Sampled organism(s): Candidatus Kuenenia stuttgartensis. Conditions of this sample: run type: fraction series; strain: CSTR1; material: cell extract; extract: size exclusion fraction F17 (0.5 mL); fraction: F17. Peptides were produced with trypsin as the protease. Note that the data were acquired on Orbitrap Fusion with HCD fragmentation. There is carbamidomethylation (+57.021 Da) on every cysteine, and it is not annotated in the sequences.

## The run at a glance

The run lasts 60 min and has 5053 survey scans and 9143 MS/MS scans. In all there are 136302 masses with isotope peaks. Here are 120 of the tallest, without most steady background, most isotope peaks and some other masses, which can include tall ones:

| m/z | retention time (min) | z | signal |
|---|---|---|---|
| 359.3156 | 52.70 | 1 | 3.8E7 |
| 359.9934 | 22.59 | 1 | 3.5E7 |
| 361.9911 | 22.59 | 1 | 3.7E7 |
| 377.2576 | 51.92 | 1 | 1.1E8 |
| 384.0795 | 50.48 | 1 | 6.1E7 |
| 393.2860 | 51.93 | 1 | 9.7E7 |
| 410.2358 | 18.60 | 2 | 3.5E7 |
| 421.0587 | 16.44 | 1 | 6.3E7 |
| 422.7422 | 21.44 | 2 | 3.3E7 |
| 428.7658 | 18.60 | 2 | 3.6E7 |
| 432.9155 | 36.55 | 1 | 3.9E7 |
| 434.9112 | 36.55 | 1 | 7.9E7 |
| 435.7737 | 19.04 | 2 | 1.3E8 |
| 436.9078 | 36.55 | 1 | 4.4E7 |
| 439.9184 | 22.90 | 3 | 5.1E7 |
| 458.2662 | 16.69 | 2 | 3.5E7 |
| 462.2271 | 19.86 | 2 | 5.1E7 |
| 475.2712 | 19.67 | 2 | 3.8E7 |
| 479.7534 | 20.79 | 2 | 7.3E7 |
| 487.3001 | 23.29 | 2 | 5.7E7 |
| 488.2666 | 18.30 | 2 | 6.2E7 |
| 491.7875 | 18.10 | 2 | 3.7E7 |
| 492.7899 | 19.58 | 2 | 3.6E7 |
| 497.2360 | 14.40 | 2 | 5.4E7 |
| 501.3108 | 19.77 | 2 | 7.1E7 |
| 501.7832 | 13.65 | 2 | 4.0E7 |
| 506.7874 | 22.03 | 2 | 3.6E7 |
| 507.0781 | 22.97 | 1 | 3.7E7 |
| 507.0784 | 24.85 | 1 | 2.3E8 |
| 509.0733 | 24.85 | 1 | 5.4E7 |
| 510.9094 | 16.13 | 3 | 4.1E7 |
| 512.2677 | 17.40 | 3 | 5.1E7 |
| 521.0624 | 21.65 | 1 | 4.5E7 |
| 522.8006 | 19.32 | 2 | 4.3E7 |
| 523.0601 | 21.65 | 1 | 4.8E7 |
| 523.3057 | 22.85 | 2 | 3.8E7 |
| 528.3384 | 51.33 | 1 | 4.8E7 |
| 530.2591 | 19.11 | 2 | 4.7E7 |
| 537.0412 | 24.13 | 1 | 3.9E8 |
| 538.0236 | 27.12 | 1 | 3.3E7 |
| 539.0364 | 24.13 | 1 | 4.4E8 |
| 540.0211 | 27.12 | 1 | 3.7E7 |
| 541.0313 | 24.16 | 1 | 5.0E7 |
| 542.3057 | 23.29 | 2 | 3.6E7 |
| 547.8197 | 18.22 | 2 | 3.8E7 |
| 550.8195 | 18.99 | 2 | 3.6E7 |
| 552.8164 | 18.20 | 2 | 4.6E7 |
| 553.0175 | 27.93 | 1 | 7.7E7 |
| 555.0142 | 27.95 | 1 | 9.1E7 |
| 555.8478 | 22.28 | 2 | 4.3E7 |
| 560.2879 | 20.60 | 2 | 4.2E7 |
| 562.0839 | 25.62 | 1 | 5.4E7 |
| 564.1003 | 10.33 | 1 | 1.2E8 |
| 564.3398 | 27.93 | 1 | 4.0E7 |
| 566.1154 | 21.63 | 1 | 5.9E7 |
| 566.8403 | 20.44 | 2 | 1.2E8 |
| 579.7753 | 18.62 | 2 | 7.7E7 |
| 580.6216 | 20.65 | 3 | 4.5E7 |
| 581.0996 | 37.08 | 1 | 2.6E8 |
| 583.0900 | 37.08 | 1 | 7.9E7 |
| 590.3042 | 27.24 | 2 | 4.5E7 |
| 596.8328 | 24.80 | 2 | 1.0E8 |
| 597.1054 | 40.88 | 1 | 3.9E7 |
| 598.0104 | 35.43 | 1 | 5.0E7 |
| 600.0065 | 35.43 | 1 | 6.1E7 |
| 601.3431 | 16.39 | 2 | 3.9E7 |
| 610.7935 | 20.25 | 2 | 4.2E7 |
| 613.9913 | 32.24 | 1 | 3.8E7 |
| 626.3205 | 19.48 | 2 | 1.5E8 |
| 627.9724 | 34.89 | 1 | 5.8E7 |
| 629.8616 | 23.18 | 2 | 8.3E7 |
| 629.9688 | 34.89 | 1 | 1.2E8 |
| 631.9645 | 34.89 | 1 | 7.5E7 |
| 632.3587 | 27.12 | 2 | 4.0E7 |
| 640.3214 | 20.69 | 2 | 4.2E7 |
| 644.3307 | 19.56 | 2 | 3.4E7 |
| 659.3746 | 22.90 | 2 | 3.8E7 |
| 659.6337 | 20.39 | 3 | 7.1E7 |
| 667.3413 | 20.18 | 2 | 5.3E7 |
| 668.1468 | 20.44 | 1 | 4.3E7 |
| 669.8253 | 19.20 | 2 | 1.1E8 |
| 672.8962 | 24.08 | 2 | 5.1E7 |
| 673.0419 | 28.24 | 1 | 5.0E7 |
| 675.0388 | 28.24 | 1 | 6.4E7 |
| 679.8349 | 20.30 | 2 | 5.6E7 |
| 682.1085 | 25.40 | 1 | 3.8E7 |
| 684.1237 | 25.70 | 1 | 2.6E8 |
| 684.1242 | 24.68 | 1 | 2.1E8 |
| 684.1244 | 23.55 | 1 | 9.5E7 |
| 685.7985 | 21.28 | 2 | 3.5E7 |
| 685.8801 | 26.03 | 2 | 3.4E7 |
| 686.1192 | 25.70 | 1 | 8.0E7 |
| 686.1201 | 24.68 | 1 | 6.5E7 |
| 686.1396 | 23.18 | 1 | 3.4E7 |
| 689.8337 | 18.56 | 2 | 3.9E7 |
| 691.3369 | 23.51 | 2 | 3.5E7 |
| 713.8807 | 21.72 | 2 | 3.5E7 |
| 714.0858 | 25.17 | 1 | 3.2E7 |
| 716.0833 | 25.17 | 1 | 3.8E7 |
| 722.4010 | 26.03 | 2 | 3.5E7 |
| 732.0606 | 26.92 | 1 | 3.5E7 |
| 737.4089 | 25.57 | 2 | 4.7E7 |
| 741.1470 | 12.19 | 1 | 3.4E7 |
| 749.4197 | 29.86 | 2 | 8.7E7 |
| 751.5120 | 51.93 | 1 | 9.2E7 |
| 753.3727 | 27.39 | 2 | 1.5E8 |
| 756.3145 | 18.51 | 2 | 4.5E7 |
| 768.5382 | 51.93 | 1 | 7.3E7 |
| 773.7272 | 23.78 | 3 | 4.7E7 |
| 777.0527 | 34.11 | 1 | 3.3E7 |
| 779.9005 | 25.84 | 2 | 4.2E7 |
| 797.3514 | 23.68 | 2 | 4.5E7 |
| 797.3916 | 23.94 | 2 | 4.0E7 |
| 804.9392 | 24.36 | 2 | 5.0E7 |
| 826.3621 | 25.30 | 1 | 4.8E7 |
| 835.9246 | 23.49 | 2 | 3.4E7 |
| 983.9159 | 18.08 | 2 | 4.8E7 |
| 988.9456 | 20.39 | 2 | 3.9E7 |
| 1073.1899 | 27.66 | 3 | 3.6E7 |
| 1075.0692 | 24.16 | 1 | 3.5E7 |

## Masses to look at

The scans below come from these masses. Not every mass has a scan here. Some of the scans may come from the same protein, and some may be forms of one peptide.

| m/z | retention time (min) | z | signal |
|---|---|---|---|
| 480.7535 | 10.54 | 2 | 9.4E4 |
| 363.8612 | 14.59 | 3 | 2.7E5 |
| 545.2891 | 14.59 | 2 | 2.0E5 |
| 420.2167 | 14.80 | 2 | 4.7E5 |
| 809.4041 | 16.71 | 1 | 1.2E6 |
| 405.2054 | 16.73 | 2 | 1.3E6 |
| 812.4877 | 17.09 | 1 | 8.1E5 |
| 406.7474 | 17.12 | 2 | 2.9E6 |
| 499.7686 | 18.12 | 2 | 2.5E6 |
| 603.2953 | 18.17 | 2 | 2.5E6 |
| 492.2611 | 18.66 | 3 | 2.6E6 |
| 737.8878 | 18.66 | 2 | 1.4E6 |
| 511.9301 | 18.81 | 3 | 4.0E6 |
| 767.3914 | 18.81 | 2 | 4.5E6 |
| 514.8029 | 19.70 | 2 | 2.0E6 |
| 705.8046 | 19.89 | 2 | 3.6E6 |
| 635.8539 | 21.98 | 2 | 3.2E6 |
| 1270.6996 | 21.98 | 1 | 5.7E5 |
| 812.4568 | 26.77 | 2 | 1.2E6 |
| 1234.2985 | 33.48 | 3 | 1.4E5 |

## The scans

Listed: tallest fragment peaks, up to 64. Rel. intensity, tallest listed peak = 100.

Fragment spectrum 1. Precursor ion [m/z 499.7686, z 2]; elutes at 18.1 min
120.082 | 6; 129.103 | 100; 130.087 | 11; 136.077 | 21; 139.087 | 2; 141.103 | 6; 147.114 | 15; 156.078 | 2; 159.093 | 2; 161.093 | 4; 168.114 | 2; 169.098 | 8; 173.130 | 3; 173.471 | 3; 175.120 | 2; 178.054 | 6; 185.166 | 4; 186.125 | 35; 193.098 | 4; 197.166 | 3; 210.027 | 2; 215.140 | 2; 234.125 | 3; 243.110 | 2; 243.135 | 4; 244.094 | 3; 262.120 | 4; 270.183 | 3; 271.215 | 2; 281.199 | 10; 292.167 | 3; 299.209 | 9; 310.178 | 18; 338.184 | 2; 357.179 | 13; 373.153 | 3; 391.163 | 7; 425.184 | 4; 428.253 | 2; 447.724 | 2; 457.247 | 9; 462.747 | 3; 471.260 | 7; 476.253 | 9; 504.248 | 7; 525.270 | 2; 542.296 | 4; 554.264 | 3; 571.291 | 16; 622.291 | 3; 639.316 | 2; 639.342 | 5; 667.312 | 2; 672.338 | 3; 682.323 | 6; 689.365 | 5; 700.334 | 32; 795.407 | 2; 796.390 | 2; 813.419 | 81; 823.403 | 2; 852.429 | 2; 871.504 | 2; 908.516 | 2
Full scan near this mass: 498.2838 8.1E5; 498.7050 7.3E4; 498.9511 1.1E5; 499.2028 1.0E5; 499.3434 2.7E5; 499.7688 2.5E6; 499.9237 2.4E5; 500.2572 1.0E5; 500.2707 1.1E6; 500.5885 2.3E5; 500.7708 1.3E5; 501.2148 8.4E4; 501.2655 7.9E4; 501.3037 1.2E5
Peak assignments: 120.082 is F immonium | 129.103 is y1-H2O | 130.087 is y1-NH3 | 136.077 is Y immonium | 147.114 is y1 | 168.114 is b2-H2O | 169.098 is b2-NH3 | 186.125 is b2 | 215.140 is int(LE-CO) | 234.125 is int(NF-CO) | 243.135 is int(LE) | 244.094 is int(EN) | 262.120 is int(NF) | 271.215 is a3 | 281.199 is b3-H2O | 292.167 is y2-H2O | 299.209 is b3 | 310.178 is y2 | 357.179 is int(LEN) | 373.153 is int(ENF-H2O) | 391.163 is int(ENF) | 425.184 is int(NFY) | 428.253 is b4 | 457.247 is y3 | 462.747 is y7-NH3++ | 471.260 is y7++ | 504.248 is int(LENF) | 525.270 is b5-NH3 | 542.296 is b5 | 554.264 is y4-NH3 | 571.291 is y4 | 672.338 is b6-NH3 | 682.323 is y5-H2O | 689.365 is b6 | 700.334 is y5 | 795.407 is y6-H2O | 796.390 is y6-NH3 | 813.419 is y6 | 852.429 is b7
Hits:
#1 GKLENFYK, probability 99%

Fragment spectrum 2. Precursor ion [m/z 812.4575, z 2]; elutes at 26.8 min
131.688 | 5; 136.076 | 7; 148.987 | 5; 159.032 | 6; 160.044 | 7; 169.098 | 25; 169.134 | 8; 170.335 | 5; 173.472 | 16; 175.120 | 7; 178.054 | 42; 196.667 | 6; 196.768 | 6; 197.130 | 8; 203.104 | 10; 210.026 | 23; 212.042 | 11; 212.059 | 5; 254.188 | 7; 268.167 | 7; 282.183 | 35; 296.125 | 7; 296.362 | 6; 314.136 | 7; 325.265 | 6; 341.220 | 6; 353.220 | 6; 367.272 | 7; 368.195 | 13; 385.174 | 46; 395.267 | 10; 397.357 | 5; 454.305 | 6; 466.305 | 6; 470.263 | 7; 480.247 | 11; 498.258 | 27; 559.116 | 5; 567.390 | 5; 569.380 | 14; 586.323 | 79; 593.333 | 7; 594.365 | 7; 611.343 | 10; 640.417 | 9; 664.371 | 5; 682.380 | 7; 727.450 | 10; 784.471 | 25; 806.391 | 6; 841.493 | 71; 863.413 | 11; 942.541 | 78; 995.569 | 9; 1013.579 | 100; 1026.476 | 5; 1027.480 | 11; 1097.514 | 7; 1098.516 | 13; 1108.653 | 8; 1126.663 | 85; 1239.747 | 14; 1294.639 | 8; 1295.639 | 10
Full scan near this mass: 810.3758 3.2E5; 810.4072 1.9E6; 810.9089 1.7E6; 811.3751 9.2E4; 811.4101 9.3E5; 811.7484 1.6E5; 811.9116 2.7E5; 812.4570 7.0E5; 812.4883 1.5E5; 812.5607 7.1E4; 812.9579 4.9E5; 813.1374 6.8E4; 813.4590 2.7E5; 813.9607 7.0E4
Peak assignments: 169.098 is int(PA) | 175.120 is y1 | 282.183 is int(PAI) | 296.125 is b3-H2O | 314.136 is b3 | 385.174 is b4 | 395.267 is int(PAII) | 466.305 is int(PAIIA) | 470.263 is a5 | 480.247 is b5-H2O | 498.258 is b5 | 569.380 is y5 | 593.333 is b6-H2O | 611.343 is b6 | 640.417 is y6 | 664.371 is b7-H2O | 682.380 is b7 | 727.450 is y7 | 784.471 is y8 | 841.493 is y9 | 942.541 is y10 | 995.569 is y11-H2O | 1013.579 is y11 | 1108.653 is y12-H2O | 1126.663 is y12 | 1239.747 is y13
Hits:
#1 DTPAIIATGGSAPILAR, probability 99%

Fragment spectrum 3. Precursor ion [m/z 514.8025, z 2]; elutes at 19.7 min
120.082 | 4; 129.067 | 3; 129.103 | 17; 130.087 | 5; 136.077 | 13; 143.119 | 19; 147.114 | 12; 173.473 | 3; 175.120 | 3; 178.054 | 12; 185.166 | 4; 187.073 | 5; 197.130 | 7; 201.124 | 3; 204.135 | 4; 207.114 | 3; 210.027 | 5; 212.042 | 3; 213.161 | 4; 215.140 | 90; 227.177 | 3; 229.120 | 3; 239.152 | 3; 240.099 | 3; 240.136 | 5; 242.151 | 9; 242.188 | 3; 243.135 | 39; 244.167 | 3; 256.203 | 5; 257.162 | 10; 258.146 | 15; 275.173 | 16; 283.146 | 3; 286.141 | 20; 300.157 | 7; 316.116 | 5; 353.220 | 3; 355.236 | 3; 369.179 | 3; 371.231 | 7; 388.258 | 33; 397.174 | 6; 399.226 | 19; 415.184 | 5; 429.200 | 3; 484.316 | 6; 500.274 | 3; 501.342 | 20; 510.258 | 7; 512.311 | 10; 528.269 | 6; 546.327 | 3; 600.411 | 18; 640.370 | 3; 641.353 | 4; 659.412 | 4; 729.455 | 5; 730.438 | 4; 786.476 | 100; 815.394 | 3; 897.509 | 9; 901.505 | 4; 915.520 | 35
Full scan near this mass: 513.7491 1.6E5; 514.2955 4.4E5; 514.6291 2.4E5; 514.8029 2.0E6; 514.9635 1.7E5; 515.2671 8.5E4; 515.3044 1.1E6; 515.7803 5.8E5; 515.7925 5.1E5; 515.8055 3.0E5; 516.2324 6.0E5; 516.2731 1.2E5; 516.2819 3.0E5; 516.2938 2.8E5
Peak assignments: 129.103 is y1-H2O | 130.087 is y1-NH3 | 147.114 is y1 | 185.166 is int(VI-CO) | 187.073 is int(EG) | 201.124 is int(EV-CO) | 213.161 is int(VI) | 215.140 is a2 | 227.177 is int(IL) | 229.120 is int(EV) | 242.151 is int(LQ) | 243.135 is b2 | 257.162 is y2-H2O | 258.146 is y2-NH3 | 275.173 is y2 | 286.141 is int(GEV) | 300.157 is b3 | 316.116 is int(EGE) | 355.236 is int(ILQ) | 371.231 is y3-NH3 | 388.258 is y3 | 399.226 is int(GEVI) | 415.184 is int(EGEV) | 429.200 is b4 | 484.316 is y4-NH3 | 500.274 is a5 | 501.342 is y4 | 510.258 is b5-H2O | 528.269 is b5 | 600.411 is y5 | 641.353 is b6 | 729.455 is y6 | 786.476 is y7 | 897.509 is y8-H2O | 915.520 is y8
Hits:
#1 LEGEVILQK, probability 99%

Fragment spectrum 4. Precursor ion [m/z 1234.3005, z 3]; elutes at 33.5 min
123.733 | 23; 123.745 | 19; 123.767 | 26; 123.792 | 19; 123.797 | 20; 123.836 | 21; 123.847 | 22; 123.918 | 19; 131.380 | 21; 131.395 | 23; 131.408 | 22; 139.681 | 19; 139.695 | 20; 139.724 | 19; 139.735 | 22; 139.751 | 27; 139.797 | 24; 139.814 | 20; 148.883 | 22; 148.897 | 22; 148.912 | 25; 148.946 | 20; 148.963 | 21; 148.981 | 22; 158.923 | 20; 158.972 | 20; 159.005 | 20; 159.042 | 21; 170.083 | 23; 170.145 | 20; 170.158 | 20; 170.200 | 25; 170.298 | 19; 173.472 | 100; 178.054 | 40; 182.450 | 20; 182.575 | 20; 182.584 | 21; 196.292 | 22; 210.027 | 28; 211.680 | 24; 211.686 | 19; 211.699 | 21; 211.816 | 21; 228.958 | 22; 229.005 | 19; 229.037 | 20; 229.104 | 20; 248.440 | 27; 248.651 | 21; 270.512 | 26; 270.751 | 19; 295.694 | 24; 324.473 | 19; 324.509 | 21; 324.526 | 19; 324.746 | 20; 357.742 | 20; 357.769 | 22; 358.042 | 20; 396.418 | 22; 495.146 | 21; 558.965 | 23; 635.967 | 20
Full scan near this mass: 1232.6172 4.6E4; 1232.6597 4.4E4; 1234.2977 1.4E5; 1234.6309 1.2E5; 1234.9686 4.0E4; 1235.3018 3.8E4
Peak assignments: -
Hits: none found

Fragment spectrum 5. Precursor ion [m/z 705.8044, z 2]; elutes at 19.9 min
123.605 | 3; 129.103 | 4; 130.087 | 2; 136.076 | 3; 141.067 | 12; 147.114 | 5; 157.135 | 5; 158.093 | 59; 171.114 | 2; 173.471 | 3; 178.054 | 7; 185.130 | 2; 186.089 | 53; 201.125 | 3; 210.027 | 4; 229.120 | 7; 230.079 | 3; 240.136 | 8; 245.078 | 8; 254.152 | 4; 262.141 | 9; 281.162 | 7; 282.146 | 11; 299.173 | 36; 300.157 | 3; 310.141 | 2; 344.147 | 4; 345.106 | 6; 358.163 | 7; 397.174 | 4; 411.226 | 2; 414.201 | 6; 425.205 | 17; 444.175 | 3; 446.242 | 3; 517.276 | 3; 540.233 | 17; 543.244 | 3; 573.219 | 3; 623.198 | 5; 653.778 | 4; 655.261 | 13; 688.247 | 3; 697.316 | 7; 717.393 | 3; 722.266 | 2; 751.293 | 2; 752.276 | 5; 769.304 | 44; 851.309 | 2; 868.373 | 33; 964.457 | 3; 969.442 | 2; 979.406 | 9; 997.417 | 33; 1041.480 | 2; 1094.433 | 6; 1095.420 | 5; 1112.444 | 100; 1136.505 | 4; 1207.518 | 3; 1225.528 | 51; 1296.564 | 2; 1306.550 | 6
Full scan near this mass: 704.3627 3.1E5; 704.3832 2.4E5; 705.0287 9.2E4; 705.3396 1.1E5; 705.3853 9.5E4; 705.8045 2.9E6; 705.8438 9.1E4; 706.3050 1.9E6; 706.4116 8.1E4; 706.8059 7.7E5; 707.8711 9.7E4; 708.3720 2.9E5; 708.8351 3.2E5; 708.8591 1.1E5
Peak assignments: 129.103 is y1-H2O | 130.087 is y1-NH3 | 136.076 is Y immonium | 147.114 is y1 | 157.135 is int(AL-CO) | 158.093 is a2 | 185.130 is int(AL) | 186.089 is b2 | 201.125 is int(LD-CO) | 229.120 is int(LD) | 230.079 is int(ND) | 245.078 is int(DE) | 262.141 is y2 | 281.162 is b3-H2O | 282.146 is b3-NH3 | 299.173 is b3 | 300.157 is int(ALD) | 344.147 is int(DEV) | 345.106 is int(NDD) | 358.163 is int(LDE) | 397.174 is b4-NH3 | 414.201 is b4 | 425.205 is y3 | 444.175 is int(VNDD) | 540.233 is y4 | 543.244 is b5 | 655.261 is y5 | 751.293 is y6-H2O | 752.276 is y6-NH3 | 769.304 is y6 | 868.373 is y7 | 979.406 is y8-H2O | 997.417 is y8 | 1094.433 is y9-H2O | 1095.420 is y9-NH3 | 1112.444 is y9 | 1207.518 is y10-H2O | 1225.528 is y10 | 1296.564 is y11
Hits:
#1 NALDEVNDDYDK, probability 99%

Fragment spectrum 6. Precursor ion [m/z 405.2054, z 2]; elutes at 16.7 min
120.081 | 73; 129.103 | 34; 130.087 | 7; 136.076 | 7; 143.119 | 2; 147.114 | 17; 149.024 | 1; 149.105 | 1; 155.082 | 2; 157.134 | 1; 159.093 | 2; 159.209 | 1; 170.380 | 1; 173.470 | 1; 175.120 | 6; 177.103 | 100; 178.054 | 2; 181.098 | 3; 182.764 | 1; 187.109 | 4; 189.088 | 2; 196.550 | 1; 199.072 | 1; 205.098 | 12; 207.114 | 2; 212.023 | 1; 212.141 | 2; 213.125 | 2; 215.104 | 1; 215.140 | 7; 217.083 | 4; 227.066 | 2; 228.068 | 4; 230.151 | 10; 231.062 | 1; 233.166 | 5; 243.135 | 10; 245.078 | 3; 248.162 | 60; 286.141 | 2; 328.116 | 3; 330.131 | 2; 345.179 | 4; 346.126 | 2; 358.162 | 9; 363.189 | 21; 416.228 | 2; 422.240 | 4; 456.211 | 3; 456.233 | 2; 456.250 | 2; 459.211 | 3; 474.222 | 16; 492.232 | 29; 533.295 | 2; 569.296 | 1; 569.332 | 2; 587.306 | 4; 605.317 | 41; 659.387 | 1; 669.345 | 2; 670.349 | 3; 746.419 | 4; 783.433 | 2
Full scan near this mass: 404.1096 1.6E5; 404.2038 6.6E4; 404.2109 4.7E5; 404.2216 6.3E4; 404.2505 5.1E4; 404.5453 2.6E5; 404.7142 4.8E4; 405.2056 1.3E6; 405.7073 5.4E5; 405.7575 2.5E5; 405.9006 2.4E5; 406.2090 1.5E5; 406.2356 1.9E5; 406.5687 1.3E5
Peak assignments: 120.081 is F immonium | 129.103 is y1-H2O | 130.087 is y1-NH3 | 147.114 is y1 | 177.103 is a2 | 189.088 is int(DT-CO) | 199.072 is int(DT-H2O) | 205.098 is b2 | 215.140 is int(IE-CO) | 217.083 is int(DT) | 227.066 is int(ED-H2O) | 230.151 is y2-H2O | 243.135 is int(IE) | 245.078 is int(ED) | 248.162 is y2 | 328.116 is int(EDT-H2O) | 345.179 is y3-H2O | 346.126 is int(EDT) | 358.162 is int(IED) | 363.189 is y3 | 459.211 is int(IEDT) | 474.222 is y4-H2O | 492.232 is y4 | 587.306 is y5-H2O | 605.317 is y5
Hits:
#1 GFIEDTK, probability 98%

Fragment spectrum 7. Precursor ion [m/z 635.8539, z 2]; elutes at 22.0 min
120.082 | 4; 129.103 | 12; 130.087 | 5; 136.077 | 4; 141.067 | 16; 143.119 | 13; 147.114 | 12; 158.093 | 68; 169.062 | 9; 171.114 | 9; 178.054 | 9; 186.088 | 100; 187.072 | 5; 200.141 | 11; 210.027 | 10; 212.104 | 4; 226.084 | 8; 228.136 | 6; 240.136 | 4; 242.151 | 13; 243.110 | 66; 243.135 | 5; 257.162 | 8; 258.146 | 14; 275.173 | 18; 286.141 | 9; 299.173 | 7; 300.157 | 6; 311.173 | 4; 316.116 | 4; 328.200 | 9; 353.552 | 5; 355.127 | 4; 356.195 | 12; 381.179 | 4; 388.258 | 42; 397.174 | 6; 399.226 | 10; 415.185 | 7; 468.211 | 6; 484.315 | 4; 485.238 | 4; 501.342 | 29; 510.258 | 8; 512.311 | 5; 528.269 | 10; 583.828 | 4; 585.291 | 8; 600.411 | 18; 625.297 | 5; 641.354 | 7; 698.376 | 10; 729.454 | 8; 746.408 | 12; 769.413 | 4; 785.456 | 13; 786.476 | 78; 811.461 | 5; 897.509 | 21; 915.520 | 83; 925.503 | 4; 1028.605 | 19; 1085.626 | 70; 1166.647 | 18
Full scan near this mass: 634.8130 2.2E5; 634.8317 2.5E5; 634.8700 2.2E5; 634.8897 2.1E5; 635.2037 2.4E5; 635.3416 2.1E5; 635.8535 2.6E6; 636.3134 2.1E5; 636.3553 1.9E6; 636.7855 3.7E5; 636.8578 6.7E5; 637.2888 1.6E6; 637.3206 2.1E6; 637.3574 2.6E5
Compared with scan 3, this peptide measures about 242.10 Da heavier. The peaks in common include that scan's y1, y2, y3, y4, y5, y6, y7 and y8. Moved by the same mass: that scan's b2 to 485.238 (b5 here).
Peak assignments: 129.103 is y1-H2O | 130.087 is y1-NH3 | 143.119 is int(GL-CO) | 147.114 is y1 | 158.093 is a2 | 169.062 is b2-NH3 | 171.114 is int(GL) | 186.088 is b2 | 187.072 is int(EG) | 226.084 is b3-NH3 | 242.151 is int(LQ) | 243.110 is b3 | 243.135 is int(LE) | 257.162 is y2-H2O | 258.146 is y2-NH3 | 275.173 is y2 | 286.141 is int(GEV) | 300.157 is int(GLE) | 316.116 is int(EGE) | 328.200 is a4 | 356.195 is b4 | 388.258 is y3 | 399.226 is int(GEVI) | 415.185 is int(EGEV) | 468.211 is b5-NH3 | 484.315 is y4-NH3 | 485.238 is b5 | 501.342 is y4 | 600.411 is y5 | 729.454 is y6 | 786.476 is y7 | 897.509 is y8-H2O | 915.520 is y8 | 1028.605 is y9 | 1085.626 is y10
Hits:
#1 NAGLEGEVILQK, probability 99%

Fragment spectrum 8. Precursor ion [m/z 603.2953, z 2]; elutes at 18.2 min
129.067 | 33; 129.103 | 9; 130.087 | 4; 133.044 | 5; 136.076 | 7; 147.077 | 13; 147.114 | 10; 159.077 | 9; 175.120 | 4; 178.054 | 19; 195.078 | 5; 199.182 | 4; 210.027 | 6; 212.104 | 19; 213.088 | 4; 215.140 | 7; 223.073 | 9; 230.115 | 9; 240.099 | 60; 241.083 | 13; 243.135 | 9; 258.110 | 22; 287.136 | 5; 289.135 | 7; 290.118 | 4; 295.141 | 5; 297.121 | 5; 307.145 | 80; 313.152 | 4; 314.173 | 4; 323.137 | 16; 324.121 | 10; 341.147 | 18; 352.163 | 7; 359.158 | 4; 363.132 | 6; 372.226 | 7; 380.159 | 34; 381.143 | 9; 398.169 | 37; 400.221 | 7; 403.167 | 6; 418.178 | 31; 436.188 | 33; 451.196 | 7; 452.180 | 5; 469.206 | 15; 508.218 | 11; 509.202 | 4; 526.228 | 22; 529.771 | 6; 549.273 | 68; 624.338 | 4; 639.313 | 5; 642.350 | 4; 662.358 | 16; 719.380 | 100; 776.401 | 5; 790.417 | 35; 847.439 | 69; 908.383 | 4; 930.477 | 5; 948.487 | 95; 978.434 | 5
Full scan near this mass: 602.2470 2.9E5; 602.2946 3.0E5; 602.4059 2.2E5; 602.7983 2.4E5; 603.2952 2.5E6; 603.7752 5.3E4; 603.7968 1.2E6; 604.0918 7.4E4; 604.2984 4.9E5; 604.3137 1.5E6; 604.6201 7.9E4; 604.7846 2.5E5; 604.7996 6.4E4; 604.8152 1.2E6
Peak assignments: 129.067 is int(GA) | 129.103 is y1-H2O | 130.087 is y1-NH3 | 133.044 is C(cam) immonium | 147.114 is y1 | 159.077 is int(TG) | 215.140 is int(LE-CO) | 230.115 is a2 | 240.099 is b2-H2O | 241.083 is b2-NH3 | 243.135 is int(LE) | 258.110 is b2 | 287.136 is int(QTG) | 289.135 is y2-H2O | 290.118 is y2-NH3 | 307.145 is y2 | 341.147 is b3-H2O | 359.158 is b3 | 398.169 is b4-H2O | 403.167 is int(LEC) | 418.178 is y3-H2O | 436.188 is y3 | 469.206 is b5-H2O | 526.228 is b6-H2O | 529.771 is y10-H2O++ | 549.273 is y4 | 639.313 is b7-H2O | 662.358 is y5 | 719.380 is y6 | 790.417 is y7 | 847.439 is y8 | 930.477 is y9-H2O | 948.487 is y9
Hits:
#1 EQTGAGILECK, probability 99%

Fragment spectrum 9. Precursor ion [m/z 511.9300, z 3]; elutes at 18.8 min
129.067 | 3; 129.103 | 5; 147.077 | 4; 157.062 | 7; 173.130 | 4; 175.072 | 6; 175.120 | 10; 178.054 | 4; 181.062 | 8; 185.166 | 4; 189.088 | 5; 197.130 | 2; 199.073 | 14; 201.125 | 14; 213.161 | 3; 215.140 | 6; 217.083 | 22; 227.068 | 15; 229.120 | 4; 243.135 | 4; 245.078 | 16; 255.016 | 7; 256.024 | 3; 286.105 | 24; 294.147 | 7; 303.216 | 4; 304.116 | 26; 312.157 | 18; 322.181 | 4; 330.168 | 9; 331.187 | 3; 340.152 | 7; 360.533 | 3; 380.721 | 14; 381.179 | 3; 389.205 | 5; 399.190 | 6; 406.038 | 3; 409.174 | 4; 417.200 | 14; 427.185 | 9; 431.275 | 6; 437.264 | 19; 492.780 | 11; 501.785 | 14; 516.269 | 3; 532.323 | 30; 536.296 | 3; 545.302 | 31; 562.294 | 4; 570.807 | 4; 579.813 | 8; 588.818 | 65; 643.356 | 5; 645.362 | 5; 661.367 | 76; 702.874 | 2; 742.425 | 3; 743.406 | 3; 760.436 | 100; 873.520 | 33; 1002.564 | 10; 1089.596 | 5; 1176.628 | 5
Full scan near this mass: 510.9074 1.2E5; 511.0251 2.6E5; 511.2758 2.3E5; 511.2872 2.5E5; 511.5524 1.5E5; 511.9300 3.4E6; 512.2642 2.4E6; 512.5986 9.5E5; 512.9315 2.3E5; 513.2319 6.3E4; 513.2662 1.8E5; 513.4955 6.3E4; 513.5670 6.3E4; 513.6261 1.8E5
Peak assignments: 147.077 is int(SS-CO) | 157.062 is int(SS-H2O) | 173.130 is int(IS-CO) | 175.072 is int(SS) | 175.120 is y1 | 185.166 is int(IV-CO) | 201.125 is int(IS) | 213.161 is int(IV) | 215.140 is int(EI-CO) | 217.083 is a2 | 227.068 is b2-H2O | 229.120 is int(DI) | 243.135 is int(EI) | 245.078 is b2 | 286.105 is int(SSE-H2O) | 303.216 is y2 | 304.116 is int(SSE) | 322.181 is y5-H2O++ | 330.168 is a3 | 331.187 is y5++ | 340.152 is b3-H2O | 380.721 is y6++ | 417.200 is int(ISSE) | 427.185 is b4-H2O | 431.275 is y3 | 437.264 is y7++ | 492.780 is y8-H2O++ | 501.785 is y8++ | 532.323 is y4 | 536.296 is y9-H2O++ | 545.302 is y9++ | 579.813 is y10-H2O++ | 588.818 is y10++ | 643.356 is y5-H2O | 645.362 is y11++ | 661.367 is y5 | 702.874 is y12++ | 742.425 is y6-H2O | 743.406 is y6-NH3 | 760.436 is y6 | 873.520 is y7 | 1002.564 is y8 | 1089.596 is y9 | 1176.628 is y10
Hits:
#1 EDISSEIVETQKR, probability 99%

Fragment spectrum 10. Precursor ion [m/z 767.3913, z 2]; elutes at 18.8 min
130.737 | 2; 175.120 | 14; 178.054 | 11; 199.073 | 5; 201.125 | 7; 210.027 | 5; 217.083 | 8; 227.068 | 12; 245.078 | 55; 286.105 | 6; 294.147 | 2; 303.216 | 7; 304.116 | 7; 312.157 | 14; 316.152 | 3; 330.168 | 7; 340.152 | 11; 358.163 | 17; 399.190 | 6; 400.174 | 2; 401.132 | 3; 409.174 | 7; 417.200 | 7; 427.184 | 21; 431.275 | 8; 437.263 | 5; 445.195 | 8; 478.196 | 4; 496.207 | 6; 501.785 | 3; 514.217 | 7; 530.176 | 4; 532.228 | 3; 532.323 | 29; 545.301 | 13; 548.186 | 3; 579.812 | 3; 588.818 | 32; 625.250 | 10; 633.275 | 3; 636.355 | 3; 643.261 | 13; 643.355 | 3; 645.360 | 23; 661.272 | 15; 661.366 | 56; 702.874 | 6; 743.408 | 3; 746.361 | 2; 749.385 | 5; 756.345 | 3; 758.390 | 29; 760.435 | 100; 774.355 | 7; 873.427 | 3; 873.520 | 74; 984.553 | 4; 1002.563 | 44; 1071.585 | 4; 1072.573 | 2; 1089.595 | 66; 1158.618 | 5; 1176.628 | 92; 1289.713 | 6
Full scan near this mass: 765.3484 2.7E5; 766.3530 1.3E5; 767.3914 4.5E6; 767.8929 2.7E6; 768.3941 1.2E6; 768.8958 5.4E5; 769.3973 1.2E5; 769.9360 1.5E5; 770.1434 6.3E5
The same neutral mass as scan 9, in a different charge state and at about the same time. Recurring here: that scan's y8, y8++, y9, y9++, y10, y10++, y11++ and y12++.
Peak assignments: 175.120 is y1 | 201.125 is int(IS) | 217.083 is a2 | 227.068 is b2-H2O | 245.078 is b2 | 286.105 is int(SSE-H2O) | 303.216 is y2 | 304.116 is int(SSE) | 316.152 is int(DIS) | 330.168 is a3 | 340.152 is b3-H2O | 358.163 is b3 | 417.200 is a4 | 427.184 is b4-H2O | 431.275 is y3 | 437.263 is y7++ | 445.195 is b4 | 501.785 is y8++ | 514.217 is b5-H2O | 532.228 is b5 | 532.323 is y4 | 545.301 is y9++ | 579.812 is y10-H2O++ | 588.818 is y10++ | 633.275 is a6 | 636.355 is y11-H2O++ | 643.261 is b6-H2O | 643.355 is y5-H2O | 645.360 is y11++ | 661.272 is b6 | 661.366 is y5 | 702.874 is y12++ | 743.408 is y6-NH3 | 746.361 is a7 | 756.345 is b7-H2O | 758.390 is parent-H2O++ | 760.435 is y6 | 774.355 is b7 | 873.427 is b8 | 873.520 is y7 | 984.553 is y8-H2O | 1002.563 is y8 | 1071.585 is y9-H2O | 1072.573 is y9-NH3 | 1089.595 is y9 | 1158.618 is y10-H2O | 1176.628 is y10 | 1289.713 is y11
Hits:
#1 EDISSEIVETQKR, probability 99%

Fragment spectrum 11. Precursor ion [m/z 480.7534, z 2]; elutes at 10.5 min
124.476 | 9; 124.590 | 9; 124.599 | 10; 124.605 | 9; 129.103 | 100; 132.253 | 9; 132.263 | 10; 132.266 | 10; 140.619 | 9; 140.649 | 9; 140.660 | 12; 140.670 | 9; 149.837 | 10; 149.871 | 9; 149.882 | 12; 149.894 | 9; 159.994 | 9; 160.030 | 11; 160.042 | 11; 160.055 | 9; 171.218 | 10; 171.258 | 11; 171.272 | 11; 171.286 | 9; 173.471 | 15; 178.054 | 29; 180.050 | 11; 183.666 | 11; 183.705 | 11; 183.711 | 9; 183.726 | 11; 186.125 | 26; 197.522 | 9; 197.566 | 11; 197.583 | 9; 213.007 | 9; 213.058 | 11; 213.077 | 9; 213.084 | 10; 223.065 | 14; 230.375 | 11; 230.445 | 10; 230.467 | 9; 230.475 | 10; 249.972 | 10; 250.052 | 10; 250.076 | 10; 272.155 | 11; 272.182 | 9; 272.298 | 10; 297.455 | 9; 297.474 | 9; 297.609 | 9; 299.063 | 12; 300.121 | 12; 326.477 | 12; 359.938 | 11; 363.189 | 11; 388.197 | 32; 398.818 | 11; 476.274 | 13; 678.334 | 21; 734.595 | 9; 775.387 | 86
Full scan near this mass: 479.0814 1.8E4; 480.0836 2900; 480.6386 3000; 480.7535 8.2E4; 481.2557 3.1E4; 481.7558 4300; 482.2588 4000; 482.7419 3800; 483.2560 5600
Peak assignments: 129.103 is y1-H2O | 186.125 is b2 | 300.121 is int(PSD) | 363.189 is y3 | 388.197 is y7++ | 476.274 is y4 | 678.334 is y6 | 775.387 is y7
Hits:
#1 GKPSDISEK, probability 95%

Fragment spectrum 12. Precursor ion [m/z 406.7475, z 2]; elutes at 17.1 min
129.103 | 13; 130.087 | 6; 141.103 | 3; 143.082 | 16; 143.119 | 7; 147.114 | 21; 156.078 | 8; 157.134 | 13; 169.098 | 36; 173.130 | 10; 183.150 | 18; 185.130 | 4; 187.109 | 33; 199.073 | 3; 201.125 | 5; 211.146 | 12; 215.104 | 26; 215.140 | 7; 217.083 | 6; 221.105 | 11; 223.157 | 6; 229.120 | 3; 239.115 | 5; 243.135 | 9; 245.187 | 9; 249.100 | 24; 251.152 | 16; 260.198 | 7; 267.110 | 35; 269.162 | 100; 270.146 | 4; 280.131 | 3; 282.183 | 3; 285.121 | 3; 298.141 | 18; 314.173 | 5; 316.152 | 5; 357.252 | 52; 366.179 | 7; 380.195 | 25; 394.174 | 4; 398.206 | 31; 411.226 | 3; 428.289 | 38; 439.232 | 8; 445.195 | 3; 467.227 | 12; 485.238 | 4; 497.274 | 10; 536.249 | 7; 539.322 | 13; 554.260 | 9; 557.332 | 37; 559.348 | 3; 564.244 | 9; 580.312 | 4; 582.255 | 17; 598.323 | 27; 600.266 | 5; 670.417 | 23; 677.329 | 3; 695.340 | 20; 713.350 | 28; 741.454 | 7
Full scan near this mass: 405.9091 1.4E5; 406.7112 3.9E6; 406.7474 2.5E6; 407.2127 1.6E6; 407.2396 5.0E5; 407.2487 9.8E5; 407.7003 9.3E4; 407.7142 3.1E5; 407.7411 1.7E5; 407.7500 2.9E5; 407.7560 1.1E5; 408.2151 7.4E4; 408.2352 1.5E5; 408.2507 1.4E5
Peak assignments: 129.103 is y1-H2O | 130.087 is y1-NH3 | 143.082 is b2 | 147.114 is y1 | 260.198 is y2 | 280.131 is int(EAP-H2O) | 282.183 is int(API) | 298.141 is int(EAP) | 314.173 is int(AIE) | 357.252 is y3 | 411.226 is int(IEAP) | 428.289 is y4 | 539.322 is y5-H2O | 557.332 is y5 | 670.417 is y6 | 741.454 is y7
Hits:
#1 AAIEAPIK, probability 99%

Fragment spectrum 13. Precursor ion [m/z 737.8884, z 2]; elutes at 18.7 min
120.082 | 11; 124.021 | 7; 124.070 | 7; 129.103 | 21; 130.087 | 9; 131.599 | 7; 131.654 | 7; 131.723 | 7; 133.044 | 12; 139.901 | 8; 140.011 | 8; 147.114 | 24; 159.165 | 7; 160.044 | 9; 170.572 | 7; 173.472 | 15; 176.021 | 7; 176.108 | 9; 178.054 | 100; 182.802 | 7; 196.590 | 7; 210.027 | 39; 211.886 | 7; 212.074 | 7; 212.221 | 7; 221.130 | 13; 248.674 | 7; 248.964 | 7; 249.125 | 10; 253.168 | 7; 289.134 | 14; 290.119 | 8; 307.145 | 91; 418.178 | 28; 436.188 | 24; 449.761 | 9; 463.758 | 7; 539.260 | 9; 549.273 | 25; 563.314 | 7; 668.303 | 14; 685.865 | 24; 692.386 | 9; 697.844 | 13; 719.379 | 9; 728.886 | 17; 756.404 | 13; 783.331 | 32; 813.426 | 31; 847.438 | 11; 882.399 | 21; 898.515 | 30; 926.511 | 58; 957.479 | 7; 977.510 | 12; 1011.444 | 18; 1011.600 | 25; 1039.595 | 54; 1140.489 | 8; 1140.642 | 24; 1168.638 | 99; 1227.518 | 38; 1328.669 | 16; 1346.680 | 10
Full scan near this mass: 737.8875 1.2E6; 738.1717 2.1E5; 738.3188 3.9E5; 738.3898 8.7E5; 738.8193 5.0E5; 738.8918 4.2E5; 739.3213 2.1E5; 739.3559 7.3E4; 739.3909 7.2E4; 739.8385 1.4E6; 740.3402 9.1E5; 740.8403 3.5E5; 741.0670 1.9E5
Relative to scan 8, the neutral mass is about 269.19 Da heavier. Recurring here: scan 8's y1, y2, y3, y4, y6 and y8.
Peak assignments: 129.103 is y1-H2O | 130.087 is y1-NH3 | 133.044 is C(cam) immonium | 147.114 is y1 | 253.168 is b2-NH3 | 289.134 is y2-H2O | 290.119 is y2-NH3 | 307.145 is y2 | 418.178 is y3-H2O | 436.188 is y3 | 463.758 is b9++ | 549.273 is y4 | 719.379 is y6 | 728.886 is parent-H2O++ | 756.404 is b7 | 813.426 is b8 | 847.438 is y8 | 898.515 is a9 | 926.511 is b9 | 1011.600 is a10 | 1039.595 is b10 | 1140.642 is a11 | 1168.638 is b11 | 1328.669 is b12
Hits:
#1 LREQTGAGILECK, probability 99%

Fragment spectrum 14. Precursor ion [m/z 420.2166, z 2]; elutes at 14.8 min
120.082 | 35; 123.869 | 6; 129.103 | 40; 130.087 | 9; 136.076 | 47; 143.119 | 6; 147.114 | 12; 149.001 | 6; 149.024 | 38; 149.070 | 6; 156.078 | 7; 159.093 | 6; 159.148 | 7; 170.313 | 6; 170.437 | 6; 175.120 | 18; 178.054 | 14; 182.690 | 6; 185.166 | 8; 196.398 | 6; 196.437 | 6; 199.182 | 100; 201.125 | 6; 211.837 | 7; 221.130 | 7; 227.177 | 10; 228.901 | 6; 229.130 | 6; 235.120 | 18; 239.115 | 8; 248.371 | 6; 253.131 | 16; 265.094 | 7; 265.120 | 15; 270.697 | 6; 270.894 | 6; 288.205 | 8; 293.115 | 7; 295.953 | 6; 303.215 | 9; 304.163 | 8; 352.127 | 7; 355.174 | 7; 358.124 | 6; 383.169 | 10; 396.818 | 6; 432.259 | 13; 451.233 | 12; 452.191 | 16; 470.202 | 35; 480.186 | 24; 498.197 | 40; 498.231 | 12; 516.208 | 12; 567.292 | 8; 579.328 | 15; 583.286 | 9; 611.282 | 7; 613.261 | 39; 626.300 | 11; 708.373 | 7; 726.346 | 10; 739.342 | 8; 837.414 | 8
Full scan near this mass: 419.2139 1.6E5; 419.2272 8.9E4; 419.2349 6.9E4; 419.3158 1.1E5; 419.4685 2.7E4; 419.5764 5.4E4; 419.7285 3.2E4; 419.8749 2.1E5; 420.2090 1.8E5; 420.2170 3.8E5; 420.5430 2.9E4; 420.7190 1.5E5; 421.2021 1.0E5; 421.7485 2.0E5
Peak assignments: -
Hits: no reliable match

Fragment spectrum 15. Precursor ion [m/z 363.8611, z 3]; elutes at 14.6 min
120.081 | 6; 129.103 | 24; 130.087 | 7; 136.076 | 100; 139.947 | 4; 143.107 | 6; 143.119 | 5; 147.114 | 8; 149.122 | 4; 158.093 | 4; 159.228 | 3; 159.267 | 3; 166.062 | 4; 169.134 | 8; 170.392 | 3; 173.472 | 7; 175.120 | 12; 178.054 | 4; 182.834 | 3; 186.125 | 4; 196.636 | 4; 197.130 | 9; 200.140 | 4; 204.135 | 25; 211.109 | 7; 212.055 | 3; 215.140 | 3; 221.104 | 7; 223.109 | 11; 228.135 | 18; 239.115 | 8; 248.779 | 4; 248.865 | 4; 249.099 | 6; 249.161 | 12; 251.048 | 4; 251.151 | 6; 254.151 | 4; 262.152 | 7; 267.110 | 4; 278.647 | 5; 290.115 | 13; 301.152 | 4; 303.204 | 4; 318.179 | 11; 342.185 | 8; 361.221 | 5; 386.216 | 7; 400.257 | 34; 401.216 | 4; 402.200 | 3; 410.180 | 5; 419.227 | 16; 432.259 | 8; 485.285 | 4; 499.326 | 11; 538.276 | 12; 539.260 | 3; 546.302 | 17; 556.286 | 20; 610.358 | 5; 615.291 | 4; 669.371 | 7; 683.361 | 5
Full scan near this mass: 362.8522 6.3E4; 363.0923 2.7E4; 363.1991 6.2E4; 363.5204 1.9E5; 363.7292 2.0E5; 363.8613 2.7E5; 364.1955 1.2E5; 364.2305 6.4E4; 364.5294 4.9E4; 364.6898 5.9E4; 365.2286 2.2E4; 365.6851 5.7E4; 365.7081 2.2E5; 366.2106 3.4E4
Peak assignments: 129.103 is y1-H2O | 130.087 is y1-NH3 | 136.076 is Y immonium | 143.119 is a2 | 147.114 is y1 | 186.125 is y2-H2O | 204.135 is y2 | 278.647 is y5++ | 301.152 is y3-NH3 | 318.179 is y3 | 401.216 is y4-H2O | 402.200 is y4-NH3 | 410.180 is int(HTNG) | 419.227 is y4 | 538.276 is y5-H2O | 539.260 is y5-NH3 | 556.286 is y5 | 669.371 is y6
Hits:
#1 IGSYIHTNGK, probability 99%

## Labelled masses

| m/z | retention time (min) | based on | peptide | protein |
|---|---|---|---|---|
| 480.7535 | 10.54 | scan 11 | GKPSDISEK | tsf |
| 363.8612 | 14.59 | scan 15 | IGSYIHTNGK | tsf |
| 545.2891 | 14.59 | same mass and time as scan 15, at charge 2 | IGSYIHTNGK | tsf |
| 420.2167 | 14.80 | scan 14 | unknown | - |
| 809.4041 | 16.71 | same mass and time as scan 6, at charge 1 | GFIEDTK | tsf |
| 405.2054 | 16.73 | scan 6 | GFIEDTK | tsf |
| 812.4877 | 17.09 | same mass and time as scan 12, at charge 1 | AAIEAPIK | groEL |
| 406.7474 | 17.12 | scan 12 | AAIEAPIK | groEL |
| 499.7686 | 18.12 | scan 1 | GKLENFYK | tsf |
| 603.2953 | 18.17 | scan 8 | EQTGAGILECK | tsf |
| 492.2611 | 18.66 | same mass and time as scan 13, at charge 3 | LREQTGAGILECK | tsf |
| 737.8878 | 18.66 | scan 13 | LREQTGAGILECK | tsf |
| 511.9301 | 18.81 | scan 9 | EDISSEIVETQKR | tsf |
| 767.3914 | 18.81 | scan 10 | EDISSEIVETQKR | tsf |
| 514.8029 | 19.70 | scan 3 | LEGEVILQK | groEL |
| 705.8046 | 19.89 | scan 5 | NALDEVNDDYDK | tsf |
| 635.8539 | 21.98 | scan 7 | NAGLEGEVILQK | groEL |
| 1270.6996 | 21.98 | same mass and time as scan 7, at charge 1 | NAGLEGEVILQK | groEL |
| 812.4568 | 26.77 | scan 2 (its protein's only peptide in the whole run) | DTPAIIATGGSAPILAR | coaX (rests on one peptide) |
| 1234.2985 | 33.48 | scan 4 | unknown | - |

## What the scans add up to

- Scans 1, 5, 6, 8, 9, 10, 11, 13 and 15: 8 peptides of Elongation factor Ts (tsf, Q1Q2J4, Kuenenia stuttgartiensis). These scans cover residues 10-34, 60-69, 111-139 and 143-150 of its 195 residues.
- Scans 3, 7 and 12: 3 peptides of Chaperonin GroEL (groEL, Q1PZK4, Kuenenia stuttgartiensis). These scans cover residues 444-451 and 456-467 of its 537 residues.